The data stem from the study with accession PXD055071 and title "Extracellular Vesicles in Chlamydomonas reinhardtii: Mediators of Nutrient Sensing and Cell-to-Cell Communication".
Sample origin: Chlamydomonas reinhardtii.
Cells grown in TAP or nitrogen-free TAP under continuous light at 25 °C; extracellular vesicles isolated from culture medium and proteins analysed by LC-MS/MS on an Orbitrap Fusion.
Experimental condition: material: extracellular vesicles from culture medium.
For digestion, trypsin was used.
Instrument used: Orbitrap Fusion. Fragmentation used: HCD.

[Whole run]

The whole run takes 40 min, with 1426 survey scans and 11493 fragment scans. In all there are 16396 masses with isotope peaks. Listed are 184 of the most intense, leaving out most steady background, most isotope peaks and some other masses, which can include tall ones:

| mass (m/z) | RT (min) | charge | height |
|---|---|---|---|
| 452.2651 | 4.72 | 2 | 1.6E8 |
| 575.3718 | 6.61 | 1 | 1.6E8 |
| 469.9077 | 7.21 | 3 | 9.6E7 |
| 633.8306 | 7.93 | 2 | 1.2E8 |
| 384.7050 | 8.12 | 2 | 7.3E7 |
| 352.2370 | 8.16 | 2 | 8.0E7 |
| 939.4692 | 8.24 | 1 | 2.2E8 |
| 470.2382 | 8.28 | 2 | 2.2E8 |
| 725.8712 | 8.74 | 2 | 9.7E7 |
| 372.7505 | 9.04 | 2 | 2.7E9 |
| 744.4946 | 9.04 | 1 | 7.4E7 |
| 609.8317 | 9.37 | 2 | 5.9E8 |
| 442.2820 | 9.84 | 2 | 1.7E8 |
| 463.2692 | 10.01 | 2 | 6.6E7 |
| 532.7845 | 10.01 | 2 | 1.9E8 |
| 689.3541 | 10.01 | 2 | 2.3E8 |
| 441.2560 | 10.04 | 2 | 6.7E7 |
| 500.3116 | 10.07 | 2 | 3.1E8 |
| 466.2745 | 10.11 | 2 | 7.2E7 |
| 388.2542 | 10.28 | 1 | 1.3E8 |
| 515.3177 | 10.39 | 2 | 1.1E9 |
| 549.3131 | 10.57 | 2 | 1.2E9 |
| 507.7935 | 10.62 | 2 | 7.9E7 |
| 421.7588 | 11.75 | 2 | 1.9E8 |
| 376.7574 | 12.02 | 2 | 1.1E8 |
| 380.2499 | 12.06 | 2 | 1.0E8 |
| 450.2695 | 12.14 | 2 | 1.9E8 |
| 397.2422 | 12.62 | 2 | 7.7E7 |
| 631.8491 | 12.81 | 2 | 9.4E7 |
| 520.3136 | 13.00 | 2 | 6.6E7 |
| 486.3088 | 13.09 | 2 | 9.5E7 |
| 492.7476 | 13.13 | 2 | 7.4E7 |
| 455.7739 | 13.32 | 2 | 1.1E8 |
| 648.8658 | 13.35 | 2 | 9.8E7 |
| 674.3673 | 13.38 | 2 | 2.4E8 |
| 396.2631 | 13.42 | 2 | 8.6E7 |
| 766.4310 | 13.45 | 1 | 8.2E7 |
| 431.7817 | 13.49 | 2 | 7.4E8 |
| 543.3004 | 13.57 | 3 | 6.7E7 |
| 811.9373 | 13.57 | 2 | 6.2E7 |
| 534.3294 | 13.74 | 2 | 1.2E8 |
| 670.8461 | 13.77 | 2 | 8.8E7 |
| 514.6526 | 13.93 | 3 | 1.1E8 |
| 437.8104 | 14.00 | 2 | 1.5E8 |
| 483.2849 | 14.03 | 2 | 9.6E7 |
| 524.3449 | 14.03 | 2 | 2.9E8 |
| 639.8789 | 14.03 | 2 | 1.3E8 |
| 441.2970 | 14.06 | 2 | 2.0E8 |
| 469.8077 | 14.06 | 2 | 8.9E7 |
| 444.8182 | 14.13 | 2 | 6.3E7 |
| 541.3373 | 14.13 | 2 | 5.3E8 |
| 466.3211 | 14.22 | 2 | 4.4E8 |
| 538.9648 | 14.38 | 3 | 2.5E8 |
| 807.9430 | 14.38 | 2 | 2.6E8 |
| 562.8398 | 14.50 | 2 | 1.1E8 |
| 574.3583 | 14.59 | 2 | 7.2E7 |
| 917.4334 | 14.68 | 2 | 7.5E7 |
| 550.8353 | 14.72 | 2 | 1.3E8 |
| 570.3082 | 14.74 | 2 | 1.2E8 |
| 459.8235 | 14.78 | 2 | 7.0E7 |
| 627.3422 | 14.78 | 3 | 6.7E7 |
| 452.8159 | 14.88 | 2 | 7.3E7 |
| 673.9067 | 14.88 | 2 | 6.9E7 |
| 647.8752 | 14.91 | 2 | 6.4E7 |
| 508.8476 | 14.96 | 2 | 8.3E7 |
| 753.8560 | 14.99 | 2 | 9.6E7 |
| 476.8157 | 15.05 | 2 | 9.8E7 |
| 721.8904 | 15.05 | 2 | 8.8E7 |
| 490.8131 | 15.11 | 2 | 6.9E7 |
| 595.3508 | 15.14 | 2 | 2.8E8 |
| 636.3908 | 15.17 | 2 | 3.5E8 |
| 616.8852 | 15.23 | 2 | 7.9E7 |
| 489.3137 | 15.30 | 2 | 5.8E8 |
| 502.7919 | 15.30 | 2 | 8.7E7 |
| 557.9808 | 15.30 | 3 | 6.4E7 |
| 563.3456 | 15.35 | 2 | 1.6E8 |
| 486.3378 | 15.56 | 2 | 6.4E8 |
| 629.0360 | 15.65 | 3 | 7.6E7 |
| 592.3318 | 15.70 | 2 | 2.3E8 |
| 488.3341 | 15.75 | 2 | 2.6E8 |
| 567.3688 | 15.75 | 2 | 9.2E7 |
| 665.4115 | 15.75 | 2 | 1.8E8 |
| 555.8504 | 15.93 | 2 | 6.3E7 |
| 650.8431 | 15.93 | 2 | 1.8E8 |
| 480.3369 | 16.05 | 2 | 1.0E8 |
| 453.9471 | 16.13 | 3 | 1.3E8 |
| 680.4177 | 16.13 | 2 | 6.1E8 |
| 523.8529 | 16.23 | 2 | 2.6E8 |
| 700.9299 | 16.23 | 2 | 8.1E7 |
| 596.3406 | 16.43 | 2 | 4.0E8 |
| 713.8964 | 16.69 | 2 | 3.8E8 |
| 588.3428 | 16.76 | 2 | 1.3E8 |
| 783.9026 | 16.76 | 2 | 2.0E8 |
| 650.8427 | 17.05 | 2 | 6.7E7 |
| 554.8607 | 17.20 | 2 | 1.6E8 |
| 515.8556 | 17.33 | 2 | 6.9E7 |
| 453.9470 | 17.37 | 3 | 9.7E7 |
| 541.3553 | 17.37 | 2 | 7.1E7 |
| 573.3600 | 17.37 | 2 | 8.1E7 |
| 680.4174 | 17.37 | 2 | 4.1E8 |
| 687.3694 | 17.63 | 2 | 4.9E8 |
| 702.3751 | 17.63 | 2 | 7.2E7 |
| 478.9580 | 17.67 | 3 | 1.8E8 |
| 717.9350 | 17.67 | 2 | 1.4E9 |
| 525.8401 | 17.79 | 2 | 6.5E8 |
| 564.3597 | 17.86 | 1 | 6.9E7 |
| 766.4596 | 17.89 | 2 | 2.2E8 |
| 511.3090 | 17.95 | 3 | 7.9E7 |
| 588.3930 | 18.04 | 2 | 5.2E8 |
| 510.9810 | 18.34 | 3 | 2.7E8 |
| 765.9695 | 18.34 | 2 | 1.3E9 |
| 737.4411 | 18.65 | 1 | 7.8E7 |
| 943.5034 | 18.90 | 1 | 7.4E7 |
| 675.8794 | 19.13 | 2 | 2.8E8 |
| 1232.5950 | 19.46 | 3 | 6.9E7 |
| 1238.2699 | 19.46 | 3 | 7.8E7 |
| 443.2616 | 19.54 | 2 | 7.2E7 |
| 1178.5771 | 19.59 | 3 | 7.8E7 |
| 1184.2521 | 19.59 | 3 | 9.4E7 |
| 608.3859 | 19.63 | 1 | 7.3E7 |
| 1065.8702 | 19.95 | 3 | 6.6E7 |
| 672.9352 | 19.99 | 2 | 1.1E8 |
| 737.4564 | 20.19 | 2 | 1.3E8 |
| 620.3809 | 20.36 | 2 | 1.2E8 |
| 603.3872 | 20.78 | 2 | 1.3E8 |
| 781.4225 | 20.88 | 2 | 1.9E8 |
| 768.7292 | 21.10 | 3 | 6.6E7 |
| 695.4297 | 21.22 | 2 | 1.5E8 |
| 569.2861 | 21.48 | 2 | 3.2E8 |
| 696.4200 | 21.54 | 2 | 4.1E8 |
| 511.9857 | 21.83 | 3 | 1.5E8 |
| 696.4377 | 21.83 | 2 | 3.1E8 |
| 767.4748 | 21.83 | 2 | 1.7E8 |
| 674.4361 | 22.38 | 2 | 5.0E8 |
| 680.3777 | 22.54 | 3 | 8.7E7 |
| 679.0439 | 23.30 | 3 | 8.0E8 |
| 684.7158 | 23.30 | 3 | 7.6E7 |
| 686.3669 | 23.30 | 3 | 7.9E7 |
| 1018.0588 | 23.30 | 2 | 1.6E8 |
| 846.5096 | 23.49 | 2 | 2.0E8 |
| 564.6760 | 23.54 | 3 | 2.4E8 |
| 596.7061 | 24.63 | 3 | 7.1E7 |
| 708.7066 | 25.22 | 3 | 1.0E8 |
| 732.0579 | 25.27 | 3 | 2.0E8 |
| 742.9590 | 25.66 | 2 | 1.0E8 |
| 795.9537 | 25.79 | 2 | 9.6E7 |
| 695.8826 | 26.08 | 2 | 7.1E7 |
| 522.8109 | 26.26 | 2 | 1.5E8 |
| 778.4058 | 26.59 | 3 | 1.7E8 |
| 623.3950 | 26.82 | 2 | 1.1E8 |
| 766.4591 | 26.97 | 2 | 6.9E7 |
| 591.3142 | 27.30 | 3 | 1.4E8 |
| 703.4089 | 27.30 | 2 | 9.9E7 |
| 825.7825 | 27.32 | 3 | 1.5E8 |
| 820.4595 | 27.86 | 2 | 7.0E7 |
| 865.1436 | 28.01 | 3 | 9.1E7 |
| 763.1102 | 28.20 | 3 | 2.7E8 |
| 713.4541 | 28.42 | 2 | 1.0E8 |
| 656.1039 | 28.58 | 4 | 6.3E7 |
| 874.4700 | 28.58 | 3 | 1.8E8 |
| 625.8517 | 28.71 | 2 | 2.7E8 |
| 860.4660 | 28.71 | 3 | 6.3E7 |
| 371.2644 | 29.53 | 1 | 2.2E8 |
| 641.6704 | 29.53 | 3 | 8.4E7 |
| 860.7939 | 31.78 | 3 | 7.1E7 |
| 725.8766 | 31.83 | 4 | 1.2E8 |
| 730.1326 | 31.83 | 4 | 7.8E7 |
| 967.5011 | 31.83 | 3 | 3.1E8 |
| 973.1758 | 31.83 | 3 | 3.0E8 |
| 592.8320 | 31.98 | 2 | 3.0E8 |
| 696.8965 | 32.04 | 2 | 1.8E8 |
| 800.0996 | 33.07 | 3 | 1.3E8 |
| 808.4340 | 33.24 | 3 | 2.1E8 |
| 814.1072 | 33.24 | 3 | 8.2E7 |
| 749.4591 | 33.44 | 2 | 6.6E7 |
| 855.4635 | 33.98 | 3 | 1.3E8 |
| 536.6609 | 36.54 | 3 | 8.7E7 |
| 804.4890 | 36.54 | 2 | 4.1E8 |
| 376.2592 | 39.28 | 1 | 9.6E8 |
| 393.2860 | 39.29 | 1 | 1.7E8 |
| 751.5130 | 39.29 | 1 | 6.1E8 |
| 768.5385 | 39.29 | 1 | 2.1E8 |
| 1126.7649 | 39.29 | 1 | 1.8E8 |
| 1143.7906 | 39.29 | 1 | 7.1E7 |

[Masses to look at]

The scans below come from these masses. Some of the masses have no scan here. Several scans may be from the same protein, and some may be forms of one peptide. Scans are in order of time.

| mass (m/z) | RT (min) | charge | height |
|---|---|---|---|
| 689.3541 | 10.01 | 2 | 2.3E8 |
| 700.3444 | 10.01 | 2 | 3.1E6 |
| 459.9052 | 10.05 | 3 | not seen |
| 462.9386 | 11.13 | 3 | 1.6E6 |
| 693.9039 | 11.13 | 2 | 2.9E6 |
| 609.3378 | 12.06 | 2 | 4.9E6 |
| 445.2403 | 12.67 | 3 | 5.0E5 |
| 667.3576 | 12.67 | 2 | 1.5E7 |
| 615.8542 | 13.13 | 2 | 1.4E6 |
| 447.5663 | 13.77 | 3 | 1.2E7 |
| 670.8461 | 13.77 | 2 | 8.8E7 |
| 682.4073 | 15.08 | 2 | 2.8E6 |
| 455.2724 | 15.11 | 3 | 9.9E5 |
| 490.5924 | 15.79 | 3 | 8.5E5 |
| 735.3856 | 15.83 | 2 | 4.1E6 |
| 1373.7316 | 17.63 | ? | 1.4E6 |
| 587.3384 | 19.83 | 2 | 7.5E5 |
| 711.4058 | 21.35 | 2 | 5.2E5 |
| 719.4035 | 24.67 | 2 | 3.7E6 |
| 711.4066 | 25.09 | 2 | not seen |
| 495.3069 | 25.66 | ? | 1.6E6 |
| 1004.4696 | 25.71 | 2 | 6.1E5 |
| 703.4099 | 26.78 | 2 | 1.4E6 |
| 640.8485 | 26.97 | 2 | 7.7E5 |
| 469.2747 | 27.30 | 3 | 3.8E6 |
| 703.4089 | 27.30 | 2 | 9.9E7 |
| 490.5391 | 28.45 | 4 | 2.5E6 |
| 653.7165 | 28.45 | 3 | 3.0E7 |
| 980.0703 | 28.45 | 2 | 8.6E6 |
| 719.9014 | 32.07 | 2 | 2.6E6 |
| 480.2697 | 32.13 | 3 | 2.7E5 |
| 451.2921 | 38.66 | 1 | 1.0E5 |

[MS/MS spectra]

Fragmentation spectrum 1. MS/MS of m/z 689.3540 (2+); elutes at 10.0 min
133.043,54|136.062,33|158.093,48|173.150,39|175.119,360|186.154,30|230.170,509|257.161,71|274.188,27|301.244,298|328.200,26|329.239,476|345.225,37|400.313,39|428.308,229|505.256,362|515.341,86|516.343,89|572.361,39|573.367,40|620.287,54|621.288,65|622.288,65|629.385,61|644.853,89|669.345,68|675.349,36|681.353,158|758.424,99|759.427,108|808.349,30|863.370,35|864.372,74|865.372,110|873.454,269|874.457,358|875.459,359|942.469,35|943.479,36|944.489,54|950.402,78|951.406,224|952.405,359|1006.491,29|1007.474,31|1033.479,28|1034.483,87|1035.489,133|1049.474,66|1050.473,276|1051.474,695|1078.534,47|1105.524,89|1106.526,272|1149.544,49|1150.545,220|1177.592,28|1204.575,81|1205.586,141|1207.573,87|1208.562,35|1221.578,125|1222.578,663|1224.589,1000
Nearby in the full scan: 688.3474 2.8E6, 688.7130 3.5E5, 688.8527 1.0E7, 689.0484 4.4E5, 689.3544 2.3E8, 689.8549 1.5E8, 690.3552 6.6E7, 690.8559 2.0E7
Peak labels:
y(1) +R	175.119
y(2) +V	274.188
y(3) +A	345.225
y(4) +C[Carbamidomethyl]	505.256
y(5) +D	620.287
y(8) +GGE	863.370
y(9) +S	950.402
y(10) +V	1049.474
b(1) +[TMT6plex]-V	329.239
b(2) +V	428.308
b(3) +S	515.341
b(4) +G	572.361
b(5) +G	629.385
b(6) +E	758.424
b(7) +D	873.454
b(8) +C[Carbamidomethyl]	1033.479
y(1)-NH3	158.093
y(2)-NH3	257.161
y(3)-NH3	328.200
a(1)	301.244
a(2)	400.313
Imm-C(cam)	133.043
whole tag	230.170
Candidate: [TMT6plex]-VVSGGEDC[Carbamidomethyl]AVR
Estimated probability: 0.99
From: Ion transport domain-containing protein (CHLRE_10g434600v5, A0A2K3DA34)

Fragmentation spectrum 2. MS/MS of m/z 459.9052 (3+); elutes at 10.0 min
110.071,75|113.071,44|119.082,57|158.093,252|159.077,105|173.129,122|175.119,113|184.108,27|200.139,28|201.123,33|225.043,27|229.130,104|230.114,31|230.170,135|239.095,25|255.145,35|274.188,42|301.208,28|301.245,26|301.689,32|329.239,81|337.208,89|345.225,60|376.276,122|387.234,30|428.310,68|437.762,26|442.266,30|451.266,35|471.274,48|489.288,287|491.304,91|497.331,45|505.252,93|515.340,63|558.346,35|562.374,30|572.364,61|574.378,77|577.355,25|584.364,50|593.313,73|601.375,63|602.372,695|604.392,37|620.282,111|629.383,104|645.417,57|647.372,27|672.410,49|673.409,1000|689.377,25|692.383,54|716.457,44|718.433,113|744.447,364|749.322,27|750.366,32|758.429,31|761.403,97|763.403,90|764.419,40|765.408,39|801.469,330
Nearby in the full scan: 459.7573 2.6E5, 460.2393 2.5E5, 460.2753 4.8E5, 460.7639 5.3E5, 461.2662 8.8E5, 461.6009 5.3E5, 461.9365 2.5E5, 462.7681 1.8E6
The same neutral mass as scan 1, at another charge and at about the same time. The peaks in common include scan 1's b(4), b(5), b(6), y(1), y(2), y(3), y(4) and y(5).
Peak labels:
y(1) +R	175.119
y(2) +V	274.188
y(3) +A	345.225
y(4) +C[Carbamidomethyl]	505.252
y(5) +D	620.282
y(6) +E	749.322
b(1) +[TMT6plex]-V	329.239
b(2) +V	428.310
b(3) +S	515.340
b(4) +G	572.364
b(5) +G	629.383
b(6) +E	758.429
y(1)-NH3	158.093
b(3)-H2O	497.331
a(1)	301.245
whole tag	230.170
Candidate: [TMT6plex]-VVSGGEDC[Carbamidomethyl]AVR
Estimated probability: 0.99
From: Ion transport domain-containing protein (CHLRE_10g434600v5, A0A2K3DA34)

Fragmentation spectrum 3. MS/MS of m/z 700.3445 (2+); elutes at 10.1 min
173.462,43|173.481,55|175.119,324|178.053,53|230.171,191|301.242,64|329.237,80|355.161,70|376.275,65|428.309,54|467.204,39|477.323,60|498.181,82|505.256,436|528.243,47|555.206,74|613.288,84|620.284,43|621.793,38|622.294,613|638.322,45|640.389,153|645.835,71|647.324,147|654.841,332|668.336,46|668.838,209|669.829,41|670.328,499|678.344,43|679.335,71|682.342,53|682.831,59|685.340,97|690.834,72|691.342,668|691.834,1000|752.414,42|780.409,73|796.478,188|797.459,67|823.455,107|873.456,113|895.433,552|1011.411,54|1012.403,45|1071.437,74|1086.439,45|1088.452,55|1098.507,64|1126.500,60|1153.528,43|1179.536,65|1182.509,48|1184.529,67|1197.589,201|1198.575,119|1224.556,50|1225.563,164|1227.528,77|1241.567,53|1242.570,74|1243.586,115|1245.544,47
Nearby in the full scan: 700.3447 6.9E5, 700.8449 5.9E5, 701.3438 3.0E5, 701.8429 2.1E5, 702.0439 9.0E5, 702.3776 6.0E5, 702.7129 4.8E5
Relative to scan 2, this peptide measures about 21.98 Da heavier. The peaks in common include that scan's b(1), b(2), y(1), y(4) and y(5). Moved by the same mass: that scan's b(6) to 780.409.
Peak labels:
y(1) +R	175.119
y(4) +C[Carbamidomethyl]AV	505.256
y(5) +D	620.284
b(1) +[TMT6plex]-V	329.237
b(2) +V	428.309
b(6)	780.409
b(7) +D	895.433
b(9) +C[Carbamidomethyl]A	1126.500
b(10) +V	1225.563
a(1)	301.242
a(6)	752.414
a(9)	1098.507
parent-H2O++	691.342
parent-NH3++	691.834
whole tag	230.171
Candidate: [TMT6plex]-VVSGGEDC[Carbamidomethyl]AVR + a sodium ion in place of a proton (+21.982 Da) (site open)
Estimated probability: 0.90
From: Ion transport domain-containing protein (CHLRE_10g434600v5, A0A2K3DA34)

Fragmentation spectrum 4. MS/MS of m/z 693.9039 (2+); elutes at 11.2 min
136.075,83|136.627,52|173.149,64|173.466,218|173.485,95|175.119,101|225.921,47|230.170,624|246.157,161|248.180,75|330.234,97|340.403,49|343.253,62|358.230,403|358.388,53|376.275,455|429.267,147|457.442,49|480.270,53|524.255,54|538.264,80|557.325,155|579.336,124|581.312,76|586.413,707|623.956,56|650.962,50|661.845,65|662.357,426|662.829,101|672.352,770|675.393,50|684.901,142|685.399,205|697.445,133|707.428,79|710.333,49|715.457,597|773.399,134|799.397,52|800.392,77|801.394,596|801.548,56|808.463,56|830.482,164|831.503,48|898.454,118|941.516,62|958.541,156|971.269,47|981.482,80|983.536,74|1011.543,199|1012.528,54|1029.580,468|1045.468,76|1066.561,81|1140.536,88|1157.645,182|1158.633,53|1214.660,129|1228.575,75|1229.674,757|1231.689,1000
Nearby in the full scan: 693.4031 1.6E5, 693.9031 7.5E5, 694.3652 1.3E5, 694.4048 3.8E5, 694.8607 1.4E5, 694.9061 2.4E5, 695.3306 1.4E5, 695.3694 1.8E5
Peak labels:
y(1) +K[TMT6plex]	376.275
y(3) +PI	586.413
y(4) +E	715.457
y(5) +D	830.482
y(6) +Q	958.541
y(7) +A	1029.580
b(1) +[TMT6plex]-Q	358.230
b(2) +A	429.267
b(3) +Q	557.325
b(4) +D	672.352
b(5) +E	801.394
b(6) +P	898.454
y(4)-H2O	697.445
y(6)-NH3	941.516
a(1)	330.234
a(5)	773.399
parent-H2O++	684.901
whole tag	230.170
parent-H2O++ 13C	685.399
Candidate: [TMT6plex]-QAQDEPIK[TMT6plex]
Estimated probability: 0.99
From: Ion transport domain-containing protein (CHLRE_10g434600v5, A0A2K3DA34)

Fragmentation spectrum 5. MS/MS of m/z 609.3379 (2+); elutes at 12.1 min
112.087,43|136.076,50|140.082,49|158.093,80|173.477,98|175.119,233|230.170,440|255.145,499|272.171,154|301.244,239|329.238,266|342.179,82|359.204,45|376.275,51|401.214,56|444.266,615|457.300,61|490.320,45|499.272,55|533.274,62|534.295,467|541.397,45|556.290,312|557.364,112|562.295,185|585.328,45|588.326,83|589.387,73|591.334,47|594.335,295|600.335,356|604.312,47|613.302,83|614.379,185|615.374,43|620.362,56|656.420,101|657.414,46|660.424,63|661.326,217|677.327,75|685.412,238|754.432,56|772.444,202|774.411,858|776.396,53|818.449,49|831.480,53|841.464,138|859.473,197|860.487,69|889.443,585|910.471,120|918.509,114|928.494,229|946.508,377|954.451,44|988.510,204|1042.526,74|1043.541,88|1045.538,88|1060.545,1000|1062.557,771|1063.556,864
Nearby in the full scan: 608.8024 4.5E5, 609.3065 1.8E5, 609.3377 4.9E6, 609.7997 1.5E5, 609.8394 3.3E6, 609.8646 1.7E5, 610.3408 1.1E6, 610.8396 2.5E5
Peak labels:
y(1) +R	175.119
y(2) +P	272.171
y(3) +S	359.204
y(5) +SS	533.274
y(6) +A	604.312
y(7) +G	661.326
y(8) +L	774.411
y(9) +D	889.443
b(1) +[TMT6plex]-V	329.238
b(2) +D	444.266
b(4) +LG	614.379
b(5) +A	685.412
b(6) +S	772.444
b(7) +S	859.473
b(8) +S	946.508
b(9) +P	1043.541
y(1)-NH3	158.093
y(2)-NH3	255.145
y(3)-NH3	342.179
b(6)-H2O	754.432
b(7)-H2O	841.464
b(8)-H2O	928.494
a(1)	301.244
a(5)	657.414
a(7)	831.480
a(8)	918.509
parent-H2O++	600.335
Imm-R-NH3	112.087
whole tag	230.170
Candidate: [TMT6plex]-VDLGASSSPR
Estimated probability: 0.99
From: Uncharacterized protein (CHLRE_03g203569v5, A0A2K3DZN6)

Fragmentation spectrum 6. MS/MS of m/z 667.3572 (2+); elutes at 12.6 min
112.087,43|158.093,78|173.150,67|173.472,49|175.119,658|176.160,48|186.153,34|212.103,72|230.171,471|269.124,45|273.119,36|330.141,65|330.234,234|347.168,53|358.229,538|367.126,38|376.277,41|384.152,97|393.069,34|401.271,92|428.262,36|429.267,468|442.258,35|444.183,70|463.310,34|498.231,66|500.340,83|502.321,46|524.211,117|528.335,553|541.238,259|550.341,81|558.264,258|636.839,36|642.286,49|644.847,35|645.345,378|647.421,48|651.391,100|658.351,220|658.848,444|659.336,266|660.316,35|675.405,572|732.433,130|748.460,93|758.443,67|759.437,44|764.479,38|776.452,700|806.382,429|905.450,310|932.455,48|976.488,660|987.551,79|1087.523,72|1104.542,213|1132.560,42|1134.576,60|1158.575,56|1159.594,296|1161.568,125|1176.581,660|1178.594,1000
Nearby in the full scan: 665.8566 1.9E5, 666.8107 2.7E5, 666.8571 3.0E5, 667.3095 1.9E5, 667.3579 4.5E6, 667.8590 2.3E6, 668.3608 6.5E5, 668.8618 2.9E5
Peak labels:
y(1) +R	175.119
y(3) +GD	347.168
y(5) +PN	558.264
y(7) +FT	806.382
y(8) +V	905.450
y(9) +A	976.488
b(1) +[TMT6plex]-Q	358.229
b(2) +A	429.267
b(3) +V	528.335
b(4) +F	675.405
b(5) +T	776.452
b(7) +PN	987.551
b(9) +GD	1159.594
y(1)-NH3	158.093
y(2)-NH3	273.119
y(3)-NH3	330.141
y(4)-NH3	444.183
y(5)-NH3	541.238
y(6)-NH3	642.286
b(5)-H2O	758.443
a(1)	330.234
a(2)	401.271
a(3)	500.340
a(5)	748.460
parent-H2O++	658.351
parent-NH3++	658.848
int. PN	212.103
int. PNG	269.124
int. PNGD	384.152
Imm-R-NH3	112.087
whole tag	230.171
Candidate: [TMT6plex]-QAVFTPNGDR
Estimated probability: 0.99
From: Ion transport domain-containing protein (CHLRE_10g434600v5, A0A2K3DA34)

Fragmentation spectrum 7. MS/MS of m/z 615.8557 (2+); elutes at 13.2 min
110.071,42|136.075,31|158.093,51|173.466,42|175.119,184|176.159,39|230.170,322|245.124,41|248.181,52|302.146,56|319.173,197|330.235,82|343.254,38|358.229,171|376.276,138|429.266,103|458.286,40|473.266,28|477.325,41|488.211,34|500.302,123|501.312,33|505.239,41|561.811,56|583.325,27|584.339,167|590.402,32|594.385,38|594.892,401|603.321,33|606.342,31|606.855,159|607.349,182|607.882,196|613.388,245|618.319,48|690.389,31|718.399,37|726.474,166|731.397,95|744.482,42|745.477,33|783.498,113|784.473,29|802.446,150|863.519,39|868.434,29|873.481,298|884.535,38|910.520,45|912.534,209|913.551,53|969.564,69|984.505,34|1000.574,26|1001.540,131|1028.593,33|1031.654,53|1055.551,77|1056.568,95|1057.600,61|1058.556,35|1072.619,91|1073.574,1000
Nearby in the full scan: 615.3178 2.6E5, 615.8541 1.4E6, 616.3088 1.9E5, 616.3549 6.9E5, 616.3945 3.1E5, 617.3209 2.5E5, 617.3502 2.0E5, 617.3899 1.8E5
Peak labels:
y(1) +R	175.119
y(3) +GS	319.173
y(5) +GE	505.239
y(6) +L	618.319
y(7) +L	731.397
y(8) +A	802.446
y(9) +A	873.481
b(1) +[TMT6plex]-Q	358.229
b(2) +A	429.266
b(3) +A	500.302
b(4) +L	613.388
b(5) +L	726.474
b(6) +G	783.498
b(7) +E	912.534
b(8) +G	969.564
y(1)-NH3	158.093
y(2)-NH3	245.124
y(3)-NH3	302.146
y(5)-NH3	488.211
a(1)	330.235
a(7)	884.535
parent-H2O++	606.855
parent-NH3++	607.349
whole tag	230.170
Candidate: [TMT6plex]-QAALLGEGSR
Estimated probability: 0.99
From: Uncharacterized protein (CHLRE_09g411300v5, A0A2K3DFL2)

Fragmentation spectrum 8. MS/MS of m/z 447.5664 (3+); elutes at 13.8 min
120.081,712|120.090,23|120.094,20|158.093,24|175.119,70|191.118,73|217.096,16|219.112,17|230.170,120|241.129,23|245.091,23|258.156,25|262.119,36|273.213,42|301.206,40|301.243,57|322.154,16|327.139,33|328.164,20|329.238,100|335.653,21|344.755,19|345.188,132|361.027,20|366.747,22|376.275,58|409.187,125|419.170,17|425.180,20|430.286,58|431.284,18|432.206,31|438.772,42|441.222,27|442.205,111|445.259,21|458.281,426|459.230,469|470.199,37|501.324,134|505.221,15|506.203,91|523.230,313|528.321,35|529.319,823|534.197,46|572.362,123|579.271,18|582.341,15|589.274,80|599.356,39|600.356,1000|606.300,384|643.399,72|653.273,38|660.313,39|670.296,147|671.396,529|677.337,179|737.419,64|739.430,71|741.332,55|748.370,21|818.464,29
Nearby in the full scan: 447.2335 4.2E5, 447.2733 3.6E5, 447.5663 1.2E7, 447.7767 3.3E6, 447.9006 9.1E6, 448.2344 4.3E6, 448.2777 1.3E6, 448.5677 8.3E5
Peak labels:
y(1) +R	175.119
y(2) +M[Oxidation]	322.154
y(3) +S	409.187
y(4) +N	523.230
y(4)++	262.119
y(5) +F	670.296
y(5)++	335.653
y(6) +A	741.332
y(8)++ +AA	442.205
b(1) +[TMT6plex]-V	329.238
b(2) +E	458.281
b(3) +A	529.319
b(4) +A	600.356
b(5) +A	671.396
b(6) +F	818.464
y(1)-NH3	158.093
y(2)-CH4SO	258.156
y(3)-CH4SO	345.188
y(4)-CH4SO	459.230
y(4)-H2O	505.221
y(4)-NH3	506.203
y(5)-CH4SO	606.300
y(5)-NH3	653.273
y(5)-NH3++	327.139
y(6)-CH4SO	677.337
y(7)-CH4SO	748.370
b(4)-H2O	582.341
a(1)	301.243
a(2)	430.286
a(3)	501.324
a(4)	572.362
a(5)	643.399
int. AF-CO	191.118
int. AF	219.112
Imm-F	120.081
whole tag	230.170
Candidate: [TMT6plex]-VEAAAFNSM[Oxidation]R
Estimated probability: 0.99
From: Ion transport domain-containing protein (CHLRE_10g434600v5, A0A2K3DA34)

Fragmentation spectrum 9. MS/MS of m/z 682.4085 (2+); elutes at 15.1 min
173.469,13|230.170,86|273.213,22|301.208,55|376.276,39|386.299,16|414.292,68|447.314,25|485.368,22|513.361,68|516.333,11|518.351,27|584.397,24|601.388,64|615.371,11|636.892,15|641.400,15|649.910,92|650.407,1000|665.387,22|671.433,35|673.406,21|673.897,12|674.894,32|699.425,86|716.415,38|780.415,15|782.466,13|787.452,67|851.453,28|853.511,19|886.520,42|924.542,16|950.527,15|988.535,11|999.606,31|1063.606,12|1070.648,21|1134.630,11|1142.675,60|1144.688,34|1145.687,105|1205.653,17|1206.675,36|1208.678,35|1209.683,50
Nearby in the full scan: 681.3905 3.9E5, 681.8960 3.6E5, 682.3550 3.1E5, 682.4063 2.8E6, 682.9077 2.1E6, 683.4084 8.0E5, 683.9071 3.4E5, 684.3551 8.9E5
Peak labels:
y(1) +K[TMT6plex]	376.276
y(2) +A	447.314
y(3) +A	518.351
y(4) +M[Oxidation]	665.387
y(5) +D	780.415
y(6) +A	851.453
y(7) +V	950.527
y(8) +L	1063.606
b(1) +[TMT6plex]-A	301.208
b(2) +L	414.292
b(3) +V	513.361
b(4) +A	584.397
b(5) +D	699.425
b(8) +M[Oxidation]AA	988.535
y(4)-CH4SO	601.388
y(5)-CH4SO	716.415
y(6)-CH4SO	787.452
y(7)-CH4SO	886.520
y(8)-CH4SO	999.606
b(6)-CH4SO	782.466
b(8)-CH4SO	924.542
a(1)	273.213
a(2)	386.299
a(3)	485.368
a(5)	671.433
parent-CH4SO++	650.407
parent-H2O++	673.406
parent-NH3++	673.897
whole tag	230.170
Candidate: [TMT6plex]-ALVADM[Oxidation]AAK[TMT6plex]
Estimated probability: 0.99
From: Large ribosomal subunit protein uL15/eL18 domain-containing protein (CHLRE_14g612450v5, A0A2K3CXF2)

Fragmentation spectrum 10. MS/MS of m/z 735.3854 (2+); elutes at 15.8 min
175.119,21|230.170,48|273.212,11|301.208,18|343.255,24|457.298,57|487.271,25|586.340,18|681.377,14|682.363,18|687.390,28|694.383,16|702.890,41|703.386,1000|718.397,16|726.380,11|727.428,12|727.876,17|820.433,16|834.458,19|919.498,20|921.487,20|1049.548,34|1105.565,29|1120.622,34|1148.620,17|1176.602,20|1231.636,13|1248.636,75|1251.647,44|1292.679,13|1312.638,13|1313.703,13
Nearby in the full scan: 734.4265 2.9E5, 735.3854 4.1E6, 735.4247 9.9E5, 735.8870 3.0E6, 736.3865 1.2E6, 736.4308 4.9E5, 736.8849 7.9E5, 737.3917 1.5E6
Peak labels:
y(1) +R	175.119
b(1) +[TMT6plex]-A	301.208
b(3) +GE	487.271
b(4) +V	586.340
b(5) +T	687.390
b(6) +F	834.458
b(7) +S	921.487
b(8) +Q	1049.548
b(9) +V	1148.620
y(7)-CH4SO	820.433
y(8)-CH4SO	919.498
y(10)-CH4SO	1105.565
a(1)	273.212
a(9)	1120.622
parent-CH4SO++	703.386
parent-H2O++	726.380
whole tag	230.170
Candidate: [TMT6plex]-AGEVTFSQVM[Oxidation]R
Estimated probability: 0.90
From: RRM domain-containing protein (CHLRE_01g026450v5, A8HQ72)

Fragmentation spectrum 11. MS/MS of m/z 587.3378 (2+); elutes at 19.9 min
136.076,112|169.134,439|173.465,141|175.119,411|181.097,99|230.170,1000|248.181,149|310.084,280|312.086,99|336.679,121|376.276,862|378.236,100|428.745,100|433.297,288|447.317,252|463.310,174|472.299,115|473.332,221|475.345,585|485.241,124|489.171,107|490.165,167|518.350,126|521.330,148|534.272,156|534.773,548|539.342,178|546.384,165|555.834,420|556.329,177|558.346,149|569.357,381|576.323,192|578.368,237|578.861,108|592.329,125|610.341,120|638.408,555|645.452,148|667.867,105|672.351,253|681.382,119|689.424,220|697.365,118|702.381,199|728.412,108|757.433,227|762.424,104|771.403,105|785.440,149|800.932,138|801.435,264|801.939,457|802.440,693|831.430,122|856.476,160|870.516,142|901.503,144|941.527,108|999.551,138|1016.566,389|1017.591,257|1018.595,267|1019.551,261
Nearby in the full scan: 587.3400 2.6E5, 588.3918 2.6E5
Peak labels:
y(1) +R	175.119
y(6)	702.381
y(7) +E	831.430
b(2) +[TMT6plex]-LE	472.299
b(5) +VGE	757.433
b(6) +L	870.516
b(7) +E	999.551
whole tag	230.170
Candidate: [TMT6plex]-LEVGELER
Estimated probability: 0.75
From: Coiled-coil flagellar protein (MBO2, Q8S4W6), if the peptide is right

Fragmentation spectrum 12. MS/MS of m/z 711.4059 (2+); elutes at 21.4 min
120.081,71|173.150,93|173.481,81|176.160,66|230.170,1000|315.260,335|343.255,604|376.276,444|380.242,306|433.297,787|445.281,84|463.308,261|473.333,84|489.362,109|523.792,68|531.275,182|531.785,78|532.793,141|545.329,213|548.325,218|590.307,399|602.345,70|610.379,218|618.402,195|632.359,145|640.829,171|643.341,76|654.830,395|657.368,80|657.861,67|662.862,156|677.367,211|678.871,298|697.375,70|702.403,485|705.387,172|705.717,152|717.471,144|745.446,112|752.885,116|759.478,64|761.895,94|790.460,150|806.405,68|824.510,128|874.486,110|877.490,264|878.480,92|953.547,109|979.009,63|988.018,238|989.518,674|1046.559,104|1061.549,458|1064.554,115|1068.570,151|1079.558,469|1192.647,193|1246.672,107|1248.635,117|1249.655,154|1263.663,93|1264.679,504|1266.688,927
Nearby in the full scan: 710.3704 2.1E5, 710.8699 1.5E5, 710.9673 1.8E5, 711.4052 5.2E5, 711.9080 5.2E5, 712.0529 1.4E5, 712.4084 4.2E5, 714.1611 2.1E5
Peak labels:
y(1) +K[TMT6plex]	376.276
y(2) +G	433.297
y(3) +D	548.325
y(4) +E	677.367
y(6) +SL	877.490
y(7) +W[Oxidation]	1079.558
b(1) +[TMT6plex]-L	343.255
b(2) +W[Oxidation]	545.329
b(3) +S	632.359
b(4) +L	745.446
b(5) +E	874.486
b(6) +D	989.518
y(7)-H2O	1061.549
y(7)-H2O++	531.275
a(1)	315.260
parent-H2O++	702.403
whole tag	230.170
Candidate: [TMT6plex]-LW[Oxidation]SLEDGK[TMT6plex]
Estimated probability: 0.90
From: Ion transport domain-containing protein (CHLRE_10g434600v5, A0A2K3DA34)

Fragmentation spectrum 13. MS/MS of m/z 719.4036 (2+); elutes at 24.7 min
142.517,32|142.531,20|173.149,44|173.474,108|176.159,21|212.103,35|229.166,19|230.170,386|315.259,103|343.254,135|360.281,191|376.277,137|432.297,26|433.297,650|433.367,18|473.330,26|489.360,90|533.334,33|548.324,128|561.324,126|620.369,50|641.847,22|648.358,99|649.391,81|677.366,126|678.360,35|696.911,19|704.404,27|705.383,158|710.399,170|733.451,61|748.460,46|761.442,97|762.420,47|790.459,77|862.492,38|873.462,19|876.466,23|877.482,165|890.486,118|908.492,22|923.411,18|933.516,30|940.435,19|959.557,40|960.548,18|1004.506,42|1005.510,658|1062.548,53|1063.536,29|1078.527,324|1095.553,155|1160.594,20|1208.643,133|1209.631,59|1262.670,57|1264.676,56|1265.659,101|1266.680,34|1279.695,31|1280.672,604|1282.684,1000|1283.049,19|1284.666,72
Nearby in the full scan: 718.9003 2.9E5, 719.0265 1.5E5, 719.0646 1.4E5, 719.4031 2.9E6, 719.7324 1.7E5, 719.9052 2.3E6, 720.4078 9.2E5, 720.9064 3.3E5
Relative to scan 12, this peptide measures about 16.00 Da heavier. Shared peaks include that scan's b(1), y(1), y(2), y(3), y(4) and y(6). Shifted by that mass: that scan's b(2) to 561.324, b(3) to 648.358, b(4) to 761.442, b(5) to 890.486, b(6) to 1005.510.
Peak labels:
y(1) +K[TMT6plex]	376.277
y(2) +G	433.297
y(3) +D	548.324
y(4) +E	677.366
y(5) +L	790.459
y(6) +S	877.482
y(7) +W[Dioxidation]	1095.553
b(1) +[TMT6plex]-L	343.254
b(2) +W[Dioxidation]	561.324
b(3) +S	648.358
b(4) +L	761.442
b(5) +E	890.486
b(6) +D	1005.510
y(7)-NH3	1078.527
a(1)	315.259
a(2)	533.334
a(3)	620.369
a(5)	862.492
parent-H2O++	710.399
whole tag	230.170
Candidate: [TMT6plex]-LW[Dioxidation]SLEDGK[TMT6plex]
Estimated probability: 0.90
From: Ion transport domain-containing protein (CHLRE_10g434600v5, A0A2K3DA34)

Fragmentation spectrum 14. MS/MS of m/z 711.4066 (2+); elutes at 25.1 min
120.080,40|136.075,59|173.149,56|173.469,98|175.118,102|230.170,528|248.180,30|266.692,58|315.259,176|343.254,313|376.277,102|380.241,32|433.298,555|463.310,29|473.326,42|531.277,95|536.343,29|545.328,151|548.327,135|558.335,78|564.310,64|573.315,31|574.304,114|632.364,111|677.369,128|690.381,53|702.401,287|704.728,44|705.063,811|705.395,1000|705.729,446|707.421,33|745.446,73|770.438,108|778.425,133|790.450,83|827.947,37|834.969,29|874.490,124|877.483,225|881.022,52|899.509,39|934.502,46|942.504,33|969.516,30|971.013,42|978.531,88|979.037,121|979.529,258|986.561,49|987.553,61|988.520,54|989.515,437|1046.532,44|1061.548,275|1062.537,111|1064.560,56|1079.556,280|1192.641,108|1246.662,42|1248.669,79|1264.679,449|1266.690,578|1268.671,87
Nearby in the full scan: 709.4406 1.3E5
The same precursor as scan 12, but 4 min later. Recurring here: scan 12's b(5), b(6), y(1), y(2), y(3), y(4), y(6) and y(7).
Peak labels:
y(1) +K[TMT6plex]	376.277
y(2) +G	433.298
y(3) +D	548.327
y(4) +E	677.369
y(5) +L	790.450
y(6) +S	877.483
y(7) +W[Oxidation]	1079.556
b(1) +[TMT6plex]-L	343.254
b(2) +W[Oxidation]	545.328
b(3) +S	632.364
b(4) +L	745.446
b(5) +E	874.490
b(6) +D	989.515
b(7) +G	1046.532
y(7)-H2O	1061.548
y(7)-NH3	1062.537
y(7)-H2O++	531.277
a(1)	315.259
parent-H2O++	702.401
whole tag	230.170
Candidate: [TMT6plex]-LW[Oxidation]SLEDGK[TMT6plex]
Estimated probability: 0.90
From: Ion transport domain-containing protein (CHLRE_10g434600v5, A0A2K3DA34)

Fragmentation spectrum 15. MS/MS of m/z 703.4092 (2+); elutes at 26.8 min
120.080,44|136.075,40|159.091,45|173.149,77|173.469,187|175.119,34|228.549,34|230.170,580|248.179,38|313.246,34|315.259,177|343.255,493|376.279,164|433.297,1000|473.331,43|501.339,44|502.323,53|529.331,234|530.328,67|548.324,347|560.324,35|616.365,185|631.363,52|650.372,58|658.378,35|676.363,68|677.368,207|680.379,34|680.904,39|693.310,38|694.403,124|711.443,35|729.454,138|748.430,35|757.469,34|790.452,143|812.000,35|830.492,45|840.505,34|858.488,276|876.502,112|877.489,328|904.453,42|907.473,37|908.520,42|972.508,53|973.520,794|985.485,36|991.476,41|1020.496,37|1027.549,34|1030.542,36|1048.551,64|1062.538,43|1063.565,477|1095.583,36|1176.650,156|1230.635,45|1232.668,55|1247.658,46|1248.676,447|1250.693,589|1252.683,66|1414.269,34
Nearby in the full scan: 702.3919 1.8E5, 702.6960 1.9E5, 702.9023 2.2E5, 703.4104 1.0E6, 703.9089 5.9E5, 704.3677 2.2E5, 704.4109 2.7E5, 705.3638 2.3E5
Compared with scan 12, this peptide measures about 15.99 Da lighter. The peaks in common include scan 12's b(1), y(1), y(2), y(3), y(4) and y(6). Moved by the same mass: that scan's b(2) to 529.331, b(3) to 616.365, b(4) to 729.454, b(5) to 858.488, b(6) to 973.520.
Peak labels:
y(1) +K[TMT6plex]	376.279
y(2) +G	433.297
y(3) +D	548.324
y(4) +E	677.368
y(5) +L	790.452
y(6) +S	877.489
y(7) +W	1063.565
b(1) +[TMT6plex]-L	343.255
b(2) +W	529.331
b(3) +S	616.365
b(4) +L	729.454
b(5) +E	858.488
b(6) +D	973.520
b(7) +G	1030.542
b(4)-H2O	711.443
a(1)	315.259
a(2)	501.339
a(5)	830.492
parent-H2O++	694.403
Imm-W	159.091
whole tag	230.170
Candidate: [TMT6plex]-LWSLEDGK[TMT6plex]
Estimated probability: 0.99
From: Ion transport domain-containing protein (CHLRE_10g434600v5, A0A2K3DA34)

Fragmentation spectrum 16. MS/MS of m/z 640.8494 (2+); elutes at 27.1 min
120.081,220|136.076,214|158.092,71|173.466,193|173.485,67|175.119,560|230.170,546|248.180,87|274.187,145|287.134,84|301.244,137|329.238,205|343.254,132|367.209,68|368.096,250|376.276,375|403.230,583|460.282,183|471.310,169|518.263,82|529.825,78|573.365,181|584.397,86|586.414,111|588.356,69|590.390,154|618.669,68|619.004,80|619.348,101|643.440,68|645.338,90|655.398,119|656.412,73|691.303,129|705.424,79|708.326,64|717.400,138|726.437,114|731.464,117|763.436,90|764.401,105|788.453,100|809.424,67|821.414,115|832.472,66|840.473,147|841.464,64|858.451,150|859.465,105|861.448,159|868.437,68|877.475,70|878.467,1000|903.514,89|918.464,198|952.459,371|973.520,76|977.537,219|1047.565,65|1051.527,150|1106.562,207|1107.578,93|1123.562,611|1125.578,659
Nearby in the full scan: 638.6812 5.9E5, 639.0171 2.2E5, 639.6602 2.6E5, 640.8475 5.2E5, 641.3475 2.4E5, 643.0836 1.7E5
Peak labels:
y(1) +R	175.119
y(3) +VE	403.230
y(4) +D	518.263
y(5) +W[Trp->Kynurenin]	708.326
y(6) +L	821.414
y(7) +M	952.459
b(1) +[TMT6plex]-V	329.238
b(2) +M	460.282
b(3) +L	573.365
b(4) +W[Trp->Kynurenin]	763.436
b(5) +D	878.467
b(6) +V	977.537
b(7) +E	1106.562
y(1)-NH3	158.092
y(2)-NH3	287.134
y(5)-NH3	691.303
a(1)	301.244
whole tag	230.170
Candidate: [TMT6plex]-VMLW[Trp->Kynurenin]DVER
Estimated probability: 0.90
From: Ion transport domain-containing protein (CHLRE_10g434600v5, A0A2K3DA34)

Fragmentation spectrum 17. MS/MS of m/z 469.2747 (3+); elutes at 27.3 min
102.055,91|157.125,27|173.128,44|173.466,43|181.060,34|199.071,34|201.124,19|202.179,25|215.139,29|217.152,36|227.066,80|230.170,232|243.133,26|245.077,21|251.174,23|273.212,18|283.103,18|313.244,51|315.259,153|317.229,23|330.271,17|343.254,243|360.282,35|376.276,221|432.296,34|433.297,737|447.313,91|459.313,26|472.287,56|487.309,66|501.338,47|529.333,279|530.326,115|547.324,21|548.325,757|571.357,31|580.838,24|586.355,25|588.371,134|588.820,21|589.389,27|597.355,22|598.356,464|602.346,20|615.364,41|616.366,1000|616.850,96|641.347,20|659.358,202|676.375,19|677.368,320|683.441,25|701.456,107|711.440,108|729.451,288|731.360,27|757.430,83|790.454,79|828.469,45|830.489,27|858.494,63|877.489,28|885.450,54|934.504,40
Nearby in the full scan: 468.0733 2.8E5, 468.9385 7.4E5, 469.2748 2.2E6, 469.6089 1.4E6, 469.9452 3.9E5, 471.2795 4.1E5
The same neutral mass as scan 15, at another charge and at about the same time. Shared peaks include that scan's b(4), b(5), y(1), y(2), y(3), y(4), y(5) and y(6).
Peak labels:
y(1) +K[TMT6plex]	376.276
y(2) +G	433.297
y(2)++	217.152
y(3) +D	548.325
y(4) +E	677.368
y(5) +L	790.454
y(6) +S	877.489
b(1) +[TMT6plex]-L	343.254
b(2) +W	529.333
b(3) +S	616.366
b(4) +L	729.451
b(5) +E	858.494
y(4)-H2O	659.358
b(3)-H2O	598.356
b(4)-H2O	711.440
a(1)	315.259
a(2)	501.338
a(3)	588.371
a(4)	701.456
int. SL-CO	173.128
int. SL	201.124
int. LE-CO	215.139
int. ED-H2O	227.066
int. LE	243.133
int. ED	245.077
Imm-E	102.055
whole tag	230.170
Candidate: [TMT6plex]-LWSLEDGK[TMT6plex]
Estimated probability: 0.99
From: Ion transport domain-containing protein (CHLRE_10g434600v5, A0A2K3DA34)

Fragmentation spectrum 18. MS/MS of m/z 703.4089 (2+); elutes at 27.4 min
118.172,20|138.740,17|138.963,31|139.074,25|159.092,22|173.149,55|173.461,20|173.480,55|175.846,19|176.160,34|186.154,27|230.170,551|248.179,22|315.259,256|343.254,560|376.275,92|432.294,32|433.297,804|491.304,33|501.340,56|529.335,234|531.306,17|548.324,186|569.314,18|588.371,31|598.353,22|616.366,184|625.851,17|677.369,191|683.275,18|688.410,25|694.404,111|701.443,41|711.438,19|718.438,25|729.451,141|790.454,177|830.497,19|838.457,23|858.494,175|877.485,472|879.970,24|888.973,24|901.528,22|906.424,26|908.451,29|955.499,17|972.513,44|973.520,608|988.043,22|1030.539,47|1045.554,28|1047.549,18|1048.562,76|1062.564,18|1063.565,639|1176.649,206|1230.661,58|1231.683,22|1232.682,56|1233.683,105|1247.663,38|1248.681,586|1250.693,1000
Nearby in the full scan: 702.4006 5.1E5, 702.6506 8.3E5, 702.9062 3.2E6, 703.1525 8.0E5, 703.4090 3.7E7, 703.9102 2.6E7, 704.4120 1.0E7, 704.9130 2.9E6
The same precursor as scan 15. Shared peaks include scan 15's b(7), y(1), y(2), y(3), y(4), y(5), y(6) and y(7).
Peak labels:
y(1) +K[TMT6plex]	376.275
y(2) +G	433.297
y(3) +D	548.324
y(4) +E	677.369
y(5) +L	790.454
y(6) +S	877.485
y(7) +W	1063.565
b(1) +[TMT6plex]-L	343.254
b(2) +W	529.335
b(3) +S	616.366
b(4) +L	729.451
b(5) +E	858.494
b(6) +D	973.520
b(7) +G	1030.539
y(7)-H2O	1045.554
b(3)-H2O	598.353
b(4)-H2O	711.438
a(1)	315.259
a(2)	501.340
a(3)	588.371
a(5)	830.497
parent-H2O++	694.404
Imm-W	159.092
whole tag	230.170
Candidate: [TMT6plex]-LWSLEDGK[TMT6plex]
Estimated probability: 0.99
From: Ion transport domain-containing protein (CHLRE_10g434600v5, A0A2K3DA34)

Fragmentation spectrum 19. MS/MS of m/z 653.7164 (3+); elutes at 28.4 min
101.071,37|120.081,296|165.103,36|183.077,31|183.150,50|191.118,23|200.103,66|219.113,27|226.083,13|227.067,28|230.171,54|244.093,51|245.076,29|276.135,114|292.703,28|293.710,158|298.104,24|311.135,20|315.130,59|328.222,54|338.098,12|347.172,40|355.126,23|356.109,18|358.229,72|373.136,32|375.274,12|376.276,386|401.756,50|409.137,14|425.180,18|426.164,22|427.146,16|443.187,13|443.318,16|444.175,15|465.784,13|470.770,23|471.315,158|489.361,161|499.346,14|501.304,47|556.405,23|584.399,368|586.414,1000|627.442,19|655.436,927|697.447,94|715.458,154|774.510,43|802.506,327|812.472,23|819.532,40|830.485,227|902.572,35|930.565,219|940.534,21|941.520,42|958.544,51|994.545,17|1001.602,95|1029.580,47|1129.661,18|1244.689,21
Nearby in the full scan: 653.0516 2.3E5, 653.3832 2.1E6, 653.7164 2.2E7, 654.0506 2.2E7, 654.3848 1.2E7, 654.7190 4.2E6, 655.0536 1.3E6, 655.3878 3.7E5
Relative to scan 4, this peptide measures about 572.33 Da heavier. Shared peaks include scan 4's b(1), y(1), y(3), y(4), y(5), y(6) and y(7). Moved by the same mass: scan 4's b(2) to 1001.602 (b(7) here), b(3) to 1129.661 (b(8) here), b(4) to 1244.689 (b(9) here).
Peak labels:
y(1) +K[TMT6plex]	376.276
y(2) +I	489.361
y(3) +P	586.414
y(3)++	293.710
y(4) +E	715.458
y(5) +D	830.485
y(6) +Q	958.544
y(7) +A	1029.580
b(1) +[TMT6plex]-Q	358.229
b(2) +L	471.315
b(3) +L	584.399
b(4) +A	655.436
b(5) +F	802.506
b(6) +Q	930.565
b(7) +A	1001.602
b(8) +Q	1129.661
b(9) +D	1244.689
y(4)-H2O	697.447
y(5)-H2O	812.472
y(6)-H2O	940.534
y(6)-NH3	941.520
y(6)-H2O++	470.770
a(2)	443.318
a(3)	556.405
a(4)	627.442
a(5)	774.510
a(6)	902.572
int. AF-CO	191.118
int. QA	200.103
int. AF	219.113
int. DE-H2O	227.067
int. QD	244.093
int. DE	245.076
int. FQ	276.135
int. AQD	315.130
int. AFQ	347.172
int. QDE-H2O	355.126
int. QDE	373.136
int. QAQD	443.187
int. AQDE	444.175
Imm-Q	101.071
Imm-F	120.081
whole tag	230.171
Candidate: [TMT6plex]-QLLAFQAQDEPIK[TMT6plex]
Estimated probability: 0.99
From: Ion transport domain-containing protein (CHLRE_10g434600v5, A0A2K3DA34)

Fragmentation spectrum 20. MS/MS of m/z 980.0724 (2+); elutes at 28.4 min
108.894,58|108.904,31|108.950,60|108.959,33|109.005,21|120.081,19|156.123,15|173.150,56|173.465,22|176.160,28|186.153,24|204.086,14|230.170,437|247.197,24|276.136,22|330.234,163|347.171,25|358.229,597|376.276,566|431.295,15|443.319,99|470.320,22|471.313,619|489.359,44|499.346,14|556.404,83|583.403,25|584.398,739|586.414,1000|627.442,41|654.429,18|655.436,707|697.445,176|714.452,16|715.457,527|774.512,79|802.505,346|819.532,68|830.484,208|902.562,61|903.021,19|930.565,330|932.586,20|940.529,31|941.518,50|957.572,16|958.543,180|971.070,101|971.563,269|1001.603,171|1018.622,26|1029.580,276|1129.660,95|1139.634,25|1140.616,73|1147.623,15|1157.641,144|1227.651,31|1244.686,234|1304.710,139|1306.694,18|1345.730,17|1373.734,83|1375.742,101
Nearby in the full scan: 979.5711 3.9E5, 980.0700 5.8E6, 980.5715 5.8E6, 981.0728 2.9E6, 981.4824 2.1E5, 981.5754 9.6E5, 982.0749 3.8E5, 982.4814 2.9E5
The same neutral mass as scan 19, at another charge and at about the same time. The peaks in common include that scan's b(9), y(1), y(2), y(3), y(4), y(5), y(6) and y(7).
Peak labels:
y(1) +K[TMT6plex]	376.276
y(2) +I	489.359
y(3) +P	586.414
y(4) +E	715.457
y(5) +D	830.484
y(6) +Q	958.543
y(7) +A	1029.580
y(8) +Q	1157.641
y(9) +F	1304.710
y(10) +A	1375.742
b(1) +[TMT6plex]-Q	358.229
b(2) +L	471.313
b(3) +L	584.398
b(4) +A	655.436
b(5) +F	802.505
b(6) +Q	930.565
b(7) +A	1001.603
b(8) +Q	1129.660
b(9) +D	1244.686
b(10) +E	1373.734
y(4)-H2O	697.445
y(6)-H2O	940.529
y(6)-NH3	941.518
y(8)-H2O	1139.634
y(8)-NH3	1140.616
b(9)-NH3	1227.651
a(1)	330.234
a(2)	443.319
a(3)	556.404
a(4)	627.442
a(5)	774.512
a(6)	902.562
a(10)	1345.730
parent-H2O++	971.070
parent-NH3++	971.563
int. FQ	276.136
int. AFQ	347.171
Imm-F	120.081
whole tag	230.170
Candidate: [TMT6plex]-QLLAFQAQDEPIK[TMT6plex]
Estimated probability: 0.99
From: Ion transport domain-containing protein (CHLRE_10g434600v5, A0A2K3DA34)

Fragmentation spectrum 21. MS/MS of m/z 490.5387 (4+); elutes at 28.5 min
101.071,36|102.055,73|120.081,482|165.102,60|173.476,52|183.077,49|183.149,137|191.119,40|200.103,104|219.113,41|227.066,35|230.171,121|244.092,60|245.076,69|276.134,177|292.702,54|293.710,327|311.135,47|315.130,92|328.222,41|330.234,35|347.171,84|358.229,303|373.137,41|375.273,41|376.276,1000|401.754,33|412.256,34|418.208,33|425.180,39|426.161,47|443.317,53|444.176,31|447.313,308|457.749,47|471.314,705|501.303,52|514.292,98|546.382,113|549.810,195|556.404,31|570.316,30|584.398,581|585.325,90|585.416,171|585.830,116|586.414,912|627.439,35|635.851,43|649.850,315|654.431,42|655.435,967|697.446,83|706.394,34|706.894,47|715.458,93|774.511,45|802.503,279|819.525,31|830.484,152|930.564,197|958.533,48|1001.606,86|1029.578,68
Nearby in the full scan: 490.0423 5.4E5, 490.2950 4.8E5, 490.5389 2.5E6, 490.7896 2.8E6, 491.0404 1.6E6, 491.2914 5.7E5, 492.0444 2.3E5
The same neutral mass as scan 19, at another charge and at about the same time. The peaks in common include that scan's b(7), y(1), y(3), y(3)++, y(4), y(5), y(6) and y(7).
Peak labels:
y(1) +K[TMT6plex]	376.276
y(3) +PI	586.414
y(3)++	293.710
y(4) +E	715.458
y(5) +D	830.484
y(6) +Q	958.533
y(7) +A	1029.578
b(1) +[TMT6plex]-Q	358.229
b(2) +L	471.314
b(3) +L	584.398
b(4) +A	655.435
b(5) +F	802.503
b(6) +Q	930.564
b(7) +A	1001.606
y(4)-H2O	697.446
y(8)-H2O++	570.316
a(1)	330.234
a(2)	443.317
a(3)	556.404
a(4)	627.439
a(5)	774.511
int. AF-CO	191.119
int. QA	200.103
int. AF	219.113
int. DE-H2O	227.066
int. QD	244.092
int. DE	245.076
int. FQ	276.134
int. AQD	315.130
int. AFQ	347.171
int. QDE	373.137
int. AFQA	418.208
int. AQDE	444.176
Imm-Q	101.071
Imm-E	102.055
Imm-F	120.081
whole tag	230.171
Candidate: [TMT6plex]-QLLAFQAQDEPIK[TMT6plex]
Estimated probability: 0.99
From: Ion transport domain-containing protein (CHLRE_10g434600v5, A0A2K3DA34)

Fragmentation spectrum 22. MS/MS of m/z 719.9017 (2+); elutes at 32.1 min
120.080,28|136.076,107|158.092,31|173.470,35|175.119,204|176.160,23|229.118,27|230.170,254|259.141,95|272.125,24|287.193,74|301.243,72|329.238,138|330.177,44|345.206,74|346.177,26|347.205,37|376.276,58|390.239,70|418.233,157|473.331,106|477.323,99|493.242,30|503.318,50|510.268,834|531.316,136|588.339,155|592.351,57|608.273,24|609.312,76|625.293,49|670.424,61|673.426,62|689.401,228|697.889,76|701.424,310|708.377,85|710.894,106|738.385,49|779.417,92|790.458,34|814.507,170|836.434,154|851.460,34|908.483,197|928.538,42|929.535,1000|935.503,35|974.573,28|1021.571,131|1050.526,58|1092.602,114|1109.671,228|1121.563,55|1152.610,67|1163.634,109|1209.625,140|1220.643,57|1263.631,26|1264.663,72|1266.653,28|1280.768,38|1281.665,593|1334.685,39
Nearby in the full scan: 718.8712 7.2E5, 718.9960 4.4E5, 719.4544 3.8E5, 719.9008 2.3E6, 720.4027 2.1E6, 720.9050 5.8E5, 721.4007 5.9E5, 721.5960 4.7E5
Peak labels:
y(1) +R	175.119
y(3) +AT	347.205
y(4) +Y	510.268
y(5) +D	625.293
y(6) +I	738.385
y(7) +L	851.460
y(8) +G	908.483
y(9) +L	1021.571
y(10) +M	1152.610
b(1) +[TMT6plex]-G	287.193
b(2) +M	418.233
b(3) +L	531.316
b(4) +G	588.339
b(5) +L	701.424
b(6) +I	814.507
b(7) +D	929.535
b(8) +Y	1092.602
b(9) +A	1163.634
y(1)-NH3	158.092
y(2)-NH3	259.141
y(3)-NH3	330.177
y(4)-NH3	493.242
y(5)-NH3	608.273
a(2)	390.239
a(3)	503.318
a(5)	673.426
parent-H2O++	710.894
int. ID	229.118
Imm-Y	136.076
whole tag	230.170
Candidate: [TMT6plex]-GMLGLIDYATR
Estimated probability: 0.99
From: RRM domain-containing protein (CHLRE_01g026450v5, A8HQ72)

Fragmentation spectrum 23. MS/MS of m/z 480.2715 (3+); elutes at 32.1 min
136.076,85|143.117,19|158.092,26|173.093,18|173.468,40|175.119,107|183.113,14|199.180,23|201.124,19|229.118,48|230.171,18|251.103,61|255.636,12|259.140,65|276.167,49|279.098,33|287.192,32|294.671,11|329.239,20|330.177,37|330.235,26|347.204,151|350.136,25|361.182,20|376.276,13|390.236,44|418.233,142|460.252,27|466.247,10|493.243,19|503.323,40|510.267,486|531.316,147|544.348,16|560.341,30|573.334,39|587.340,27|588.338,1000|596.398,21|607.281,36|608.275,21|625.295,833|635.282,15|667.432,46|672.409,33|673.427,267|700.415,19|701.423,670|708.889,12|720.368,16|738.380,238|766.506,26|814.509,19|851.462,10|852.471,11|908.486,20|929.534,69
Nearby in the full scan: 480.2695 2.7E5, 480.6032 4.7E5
The same neutral mass as scan 22, at another charge and at about the same time. Recurring here: that scan's b(7), y(1), y(3), y(4), y(5), y(6), y(7) and y(8).
Peak labels:
y(1) +R	175.119
y(2) +T	276.167
y(3) +A	347.204
y(4) +Y	510.267
y(4)++	255.636
y(5) +D	625.295
y(6) +I	738.380
y(7) +L	851.462
y(8) +G	908.486
b(1) +[TMT6plex]-G	287.192
b(2) +M	418.233
b(3) +L	531.316
b(4) +G	588.338
b(5) +L	701.423
b(6) +I	814.509
b(7) +D	929.534
y(1)-NH3	158.092
y(2)-NH3	259.140
y(3)-NH3	330.177
y(4)-NH3	493.243
y(5)-H2O	607.281
y(5)-NH3	608.275
y(6)-H2O	720.368
y(6)-NH3++	361.182
a(2)	390.236
a(3)	503.323
a(4)	560.341
a(5)	673.427
int. AT	173.093
int. ID-CO	201.124
int. ID	229.118
int. DY-CO	251.103
int. DY	279.098
int. DYA	350.136
Imm-Y	136.076
whole tag	230.171
Candidate: [TMT6plex]-GMLGLIDYATR
Estimated probability: 0.99
From: RRM domain-containing protein (CHLRE_01g026450v5, A8HQ72)

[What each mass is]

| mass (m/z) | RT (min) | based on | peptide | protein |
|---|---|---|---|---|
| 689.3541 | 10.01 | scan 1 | [TMT6plex]-VVSGGEDC[Carbamidomethyl]AVR | Ion transport domain-containing protein (A0A2K3DA34) |
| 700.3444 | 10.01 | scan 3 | [TMT6plex]-VVSGGEDC[Carbamidomethyl]AVR + a sodium ion in place of a proton (+21.982 Da) (site open) | Ion transport domain-containing protein (A0A2K3DA34) |
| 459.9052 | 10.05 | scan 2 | [TMT6plex]-VVSGGEDC[Carbamidomethyl]AVR | Ion transport domain-containing protein (A0A2K3DA34) |
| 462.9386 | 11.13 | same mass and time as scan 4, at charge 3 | [TMT6plex]-QAQDEPIK[TMT6plex] | Ion transport domain-containing protein (A0A2K3DA34) |
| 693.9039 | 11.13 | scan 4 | [TMT6plex]-QAQDEPIK[TMT6plex] | Ion transport domain-containing protein (A0A2K3DA34) |
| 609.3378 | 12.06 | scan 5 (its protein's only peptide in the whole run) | [TMT6plex]-VDLGASSSPR | Uncharacterized protein (A0A2K3DZN6) (rests on one peptide) |
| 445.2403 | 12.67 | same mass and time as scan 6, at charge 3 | [TMT6plex]-QAVFTPNGDR | Ion transport domain-containing protein (A0A2K3DA34) |
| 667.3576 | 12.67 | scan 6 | [TMT6plex]-QAVFTPNGDR | Ion transport domain-containing protein (A0A2K3DA34) |
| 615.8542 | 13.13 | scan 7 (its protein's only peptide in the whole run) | [TMT6plex]-QAALLGEGSR | Uncharacterized protein (A0A2K3DFL2) (rests on one peptide) |
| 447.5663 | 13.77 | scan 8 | [TMT6plex]-VEAAAFNSM[Oxidation]R | Ion transport domain-containing protein (A0A2K3DA34) |
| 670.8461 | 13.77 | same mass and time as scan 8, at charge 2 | [TMT6plex]-VEAAAFNSM[Oxidation]R | Ion transport domain-containing protein (A0A2K3DA34) |
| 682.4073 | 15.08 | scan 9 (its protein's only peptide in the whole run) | [TMT6plex]-ALVADM[Oxidation]AAK[TMT6plex] | Large ribosomal subunit protein uL15/eL18 domain-containing protein (A0A2K3CXF2) (rests on one peptide) |
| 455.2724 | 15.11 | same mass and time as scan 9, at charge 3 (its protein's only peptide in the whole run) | [TMT6plex]-ALVADM[Oxidation]AAK[TMT6plex] | Large ribosomal subunit protein uL15/eL18 domain-containing protein (A0A2K3CXF2) (rests on one peptide) |
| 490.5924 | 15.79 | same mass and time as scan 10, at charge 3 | [TMT6plex]-AGEVTFSQVM[Oxidation]R | RRM domain-containing protein (A8HQ72) |
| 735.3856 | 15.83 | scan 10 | [TMT6plex]-AGEVTFSQVM[Oxidation]R | RRM domain-containing protein (A8HQ72) |
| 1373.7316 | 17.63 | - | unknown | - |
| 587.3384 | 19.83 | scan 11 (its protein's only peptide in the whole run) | [TMT6plex]-LEVGELER (uncertain) | MBO2, if the peptide is right (rests on one peptide) |
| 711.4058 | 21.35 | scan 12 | [TMT6plex]-LW[Oxidation]SLEDGK[TMT6plex] | Ion transport domain-containing protein (A0A2K3DA34) |
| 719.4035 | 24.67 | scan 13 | [TMT6plex]-LW[Dioxidation]SLEDGK[TMT6plex] | Ion transport domain-containing protein (A0A2K3DA34) |
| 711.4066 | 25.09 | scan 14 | [TMT6plex]-LW[Oxidation]SLEDGK[TMT6plex] | Ion transport domain-containing protein (A0A2K3DA34) |
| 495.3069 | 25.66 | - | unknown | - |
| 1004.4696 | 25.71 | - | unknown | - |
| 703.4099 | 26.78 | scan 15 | [TMT6plex]-LWSLEDGK[TMT6plex] | Ion transport domain-containing protein (A0A2K3DA34) |
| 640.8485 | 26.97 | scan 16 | [TMT6plex]-VMLW[Trp->Kynurenin]DVER | Ion transport domain-containing protein (A0A2K3DA34) |
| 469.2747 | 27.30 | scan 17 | [TMT6plex]-LWSLEDGK[TMT6plex] | Ion transport domain-containing protein (A0A2K3DA34) |
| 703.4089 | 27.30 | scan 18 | [TMT6plex]-LWSLEDGK[TMT6plex] | Ion transport domain-containing protein (A0A2K3DA34) |
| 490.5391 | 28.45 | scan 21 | [TMT6plex]-QLLAFQAQDEPIK[TMT6plex] | Ion transport domain-containing protein (A0A2K3DA34) |
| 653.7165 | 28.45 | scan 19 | [TMT6plex]-QLLAFQAQDEPIK[TMT6plex] | Ion transport domain-containing protein (A0A2K3DA34) |
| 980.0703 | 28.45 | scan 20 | [TMT6plex]-QLLAFQAQDEPIK[TMT6plex] | Ion transport domain-containing protein (A0A2K3DA34) |
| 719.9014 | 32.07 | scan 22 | [TMT6plex]-GMLGLIDYATR | RRM domain-containing protein (A8HQ72) |
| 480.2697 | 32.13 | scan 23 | [TMT6plex]-GMLGLIDYATR | RRM domain-containing protein (A8HQ72) |
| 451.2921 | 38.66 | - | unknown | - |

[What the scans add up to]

- Scans 1, 2, 3, 4, 6, 8, 12, 13, 14, 15, 16, 17, 18, 19, 20 and 21: 7 peptides of Ion transport domain-containing protein (CHLRE_10g434600v5, A0A2K3DA34). These scans cover residues 278-287, 330-361, 423-430 and 444-453 of its 1857 residues.
- Scans 10, 22 and 23: 2 peptides of RRM domain-containing protein (CHLRE_01g026450v5, A8HQ72). These scans cover residues 192-202 and 206-216 of its 338 residues.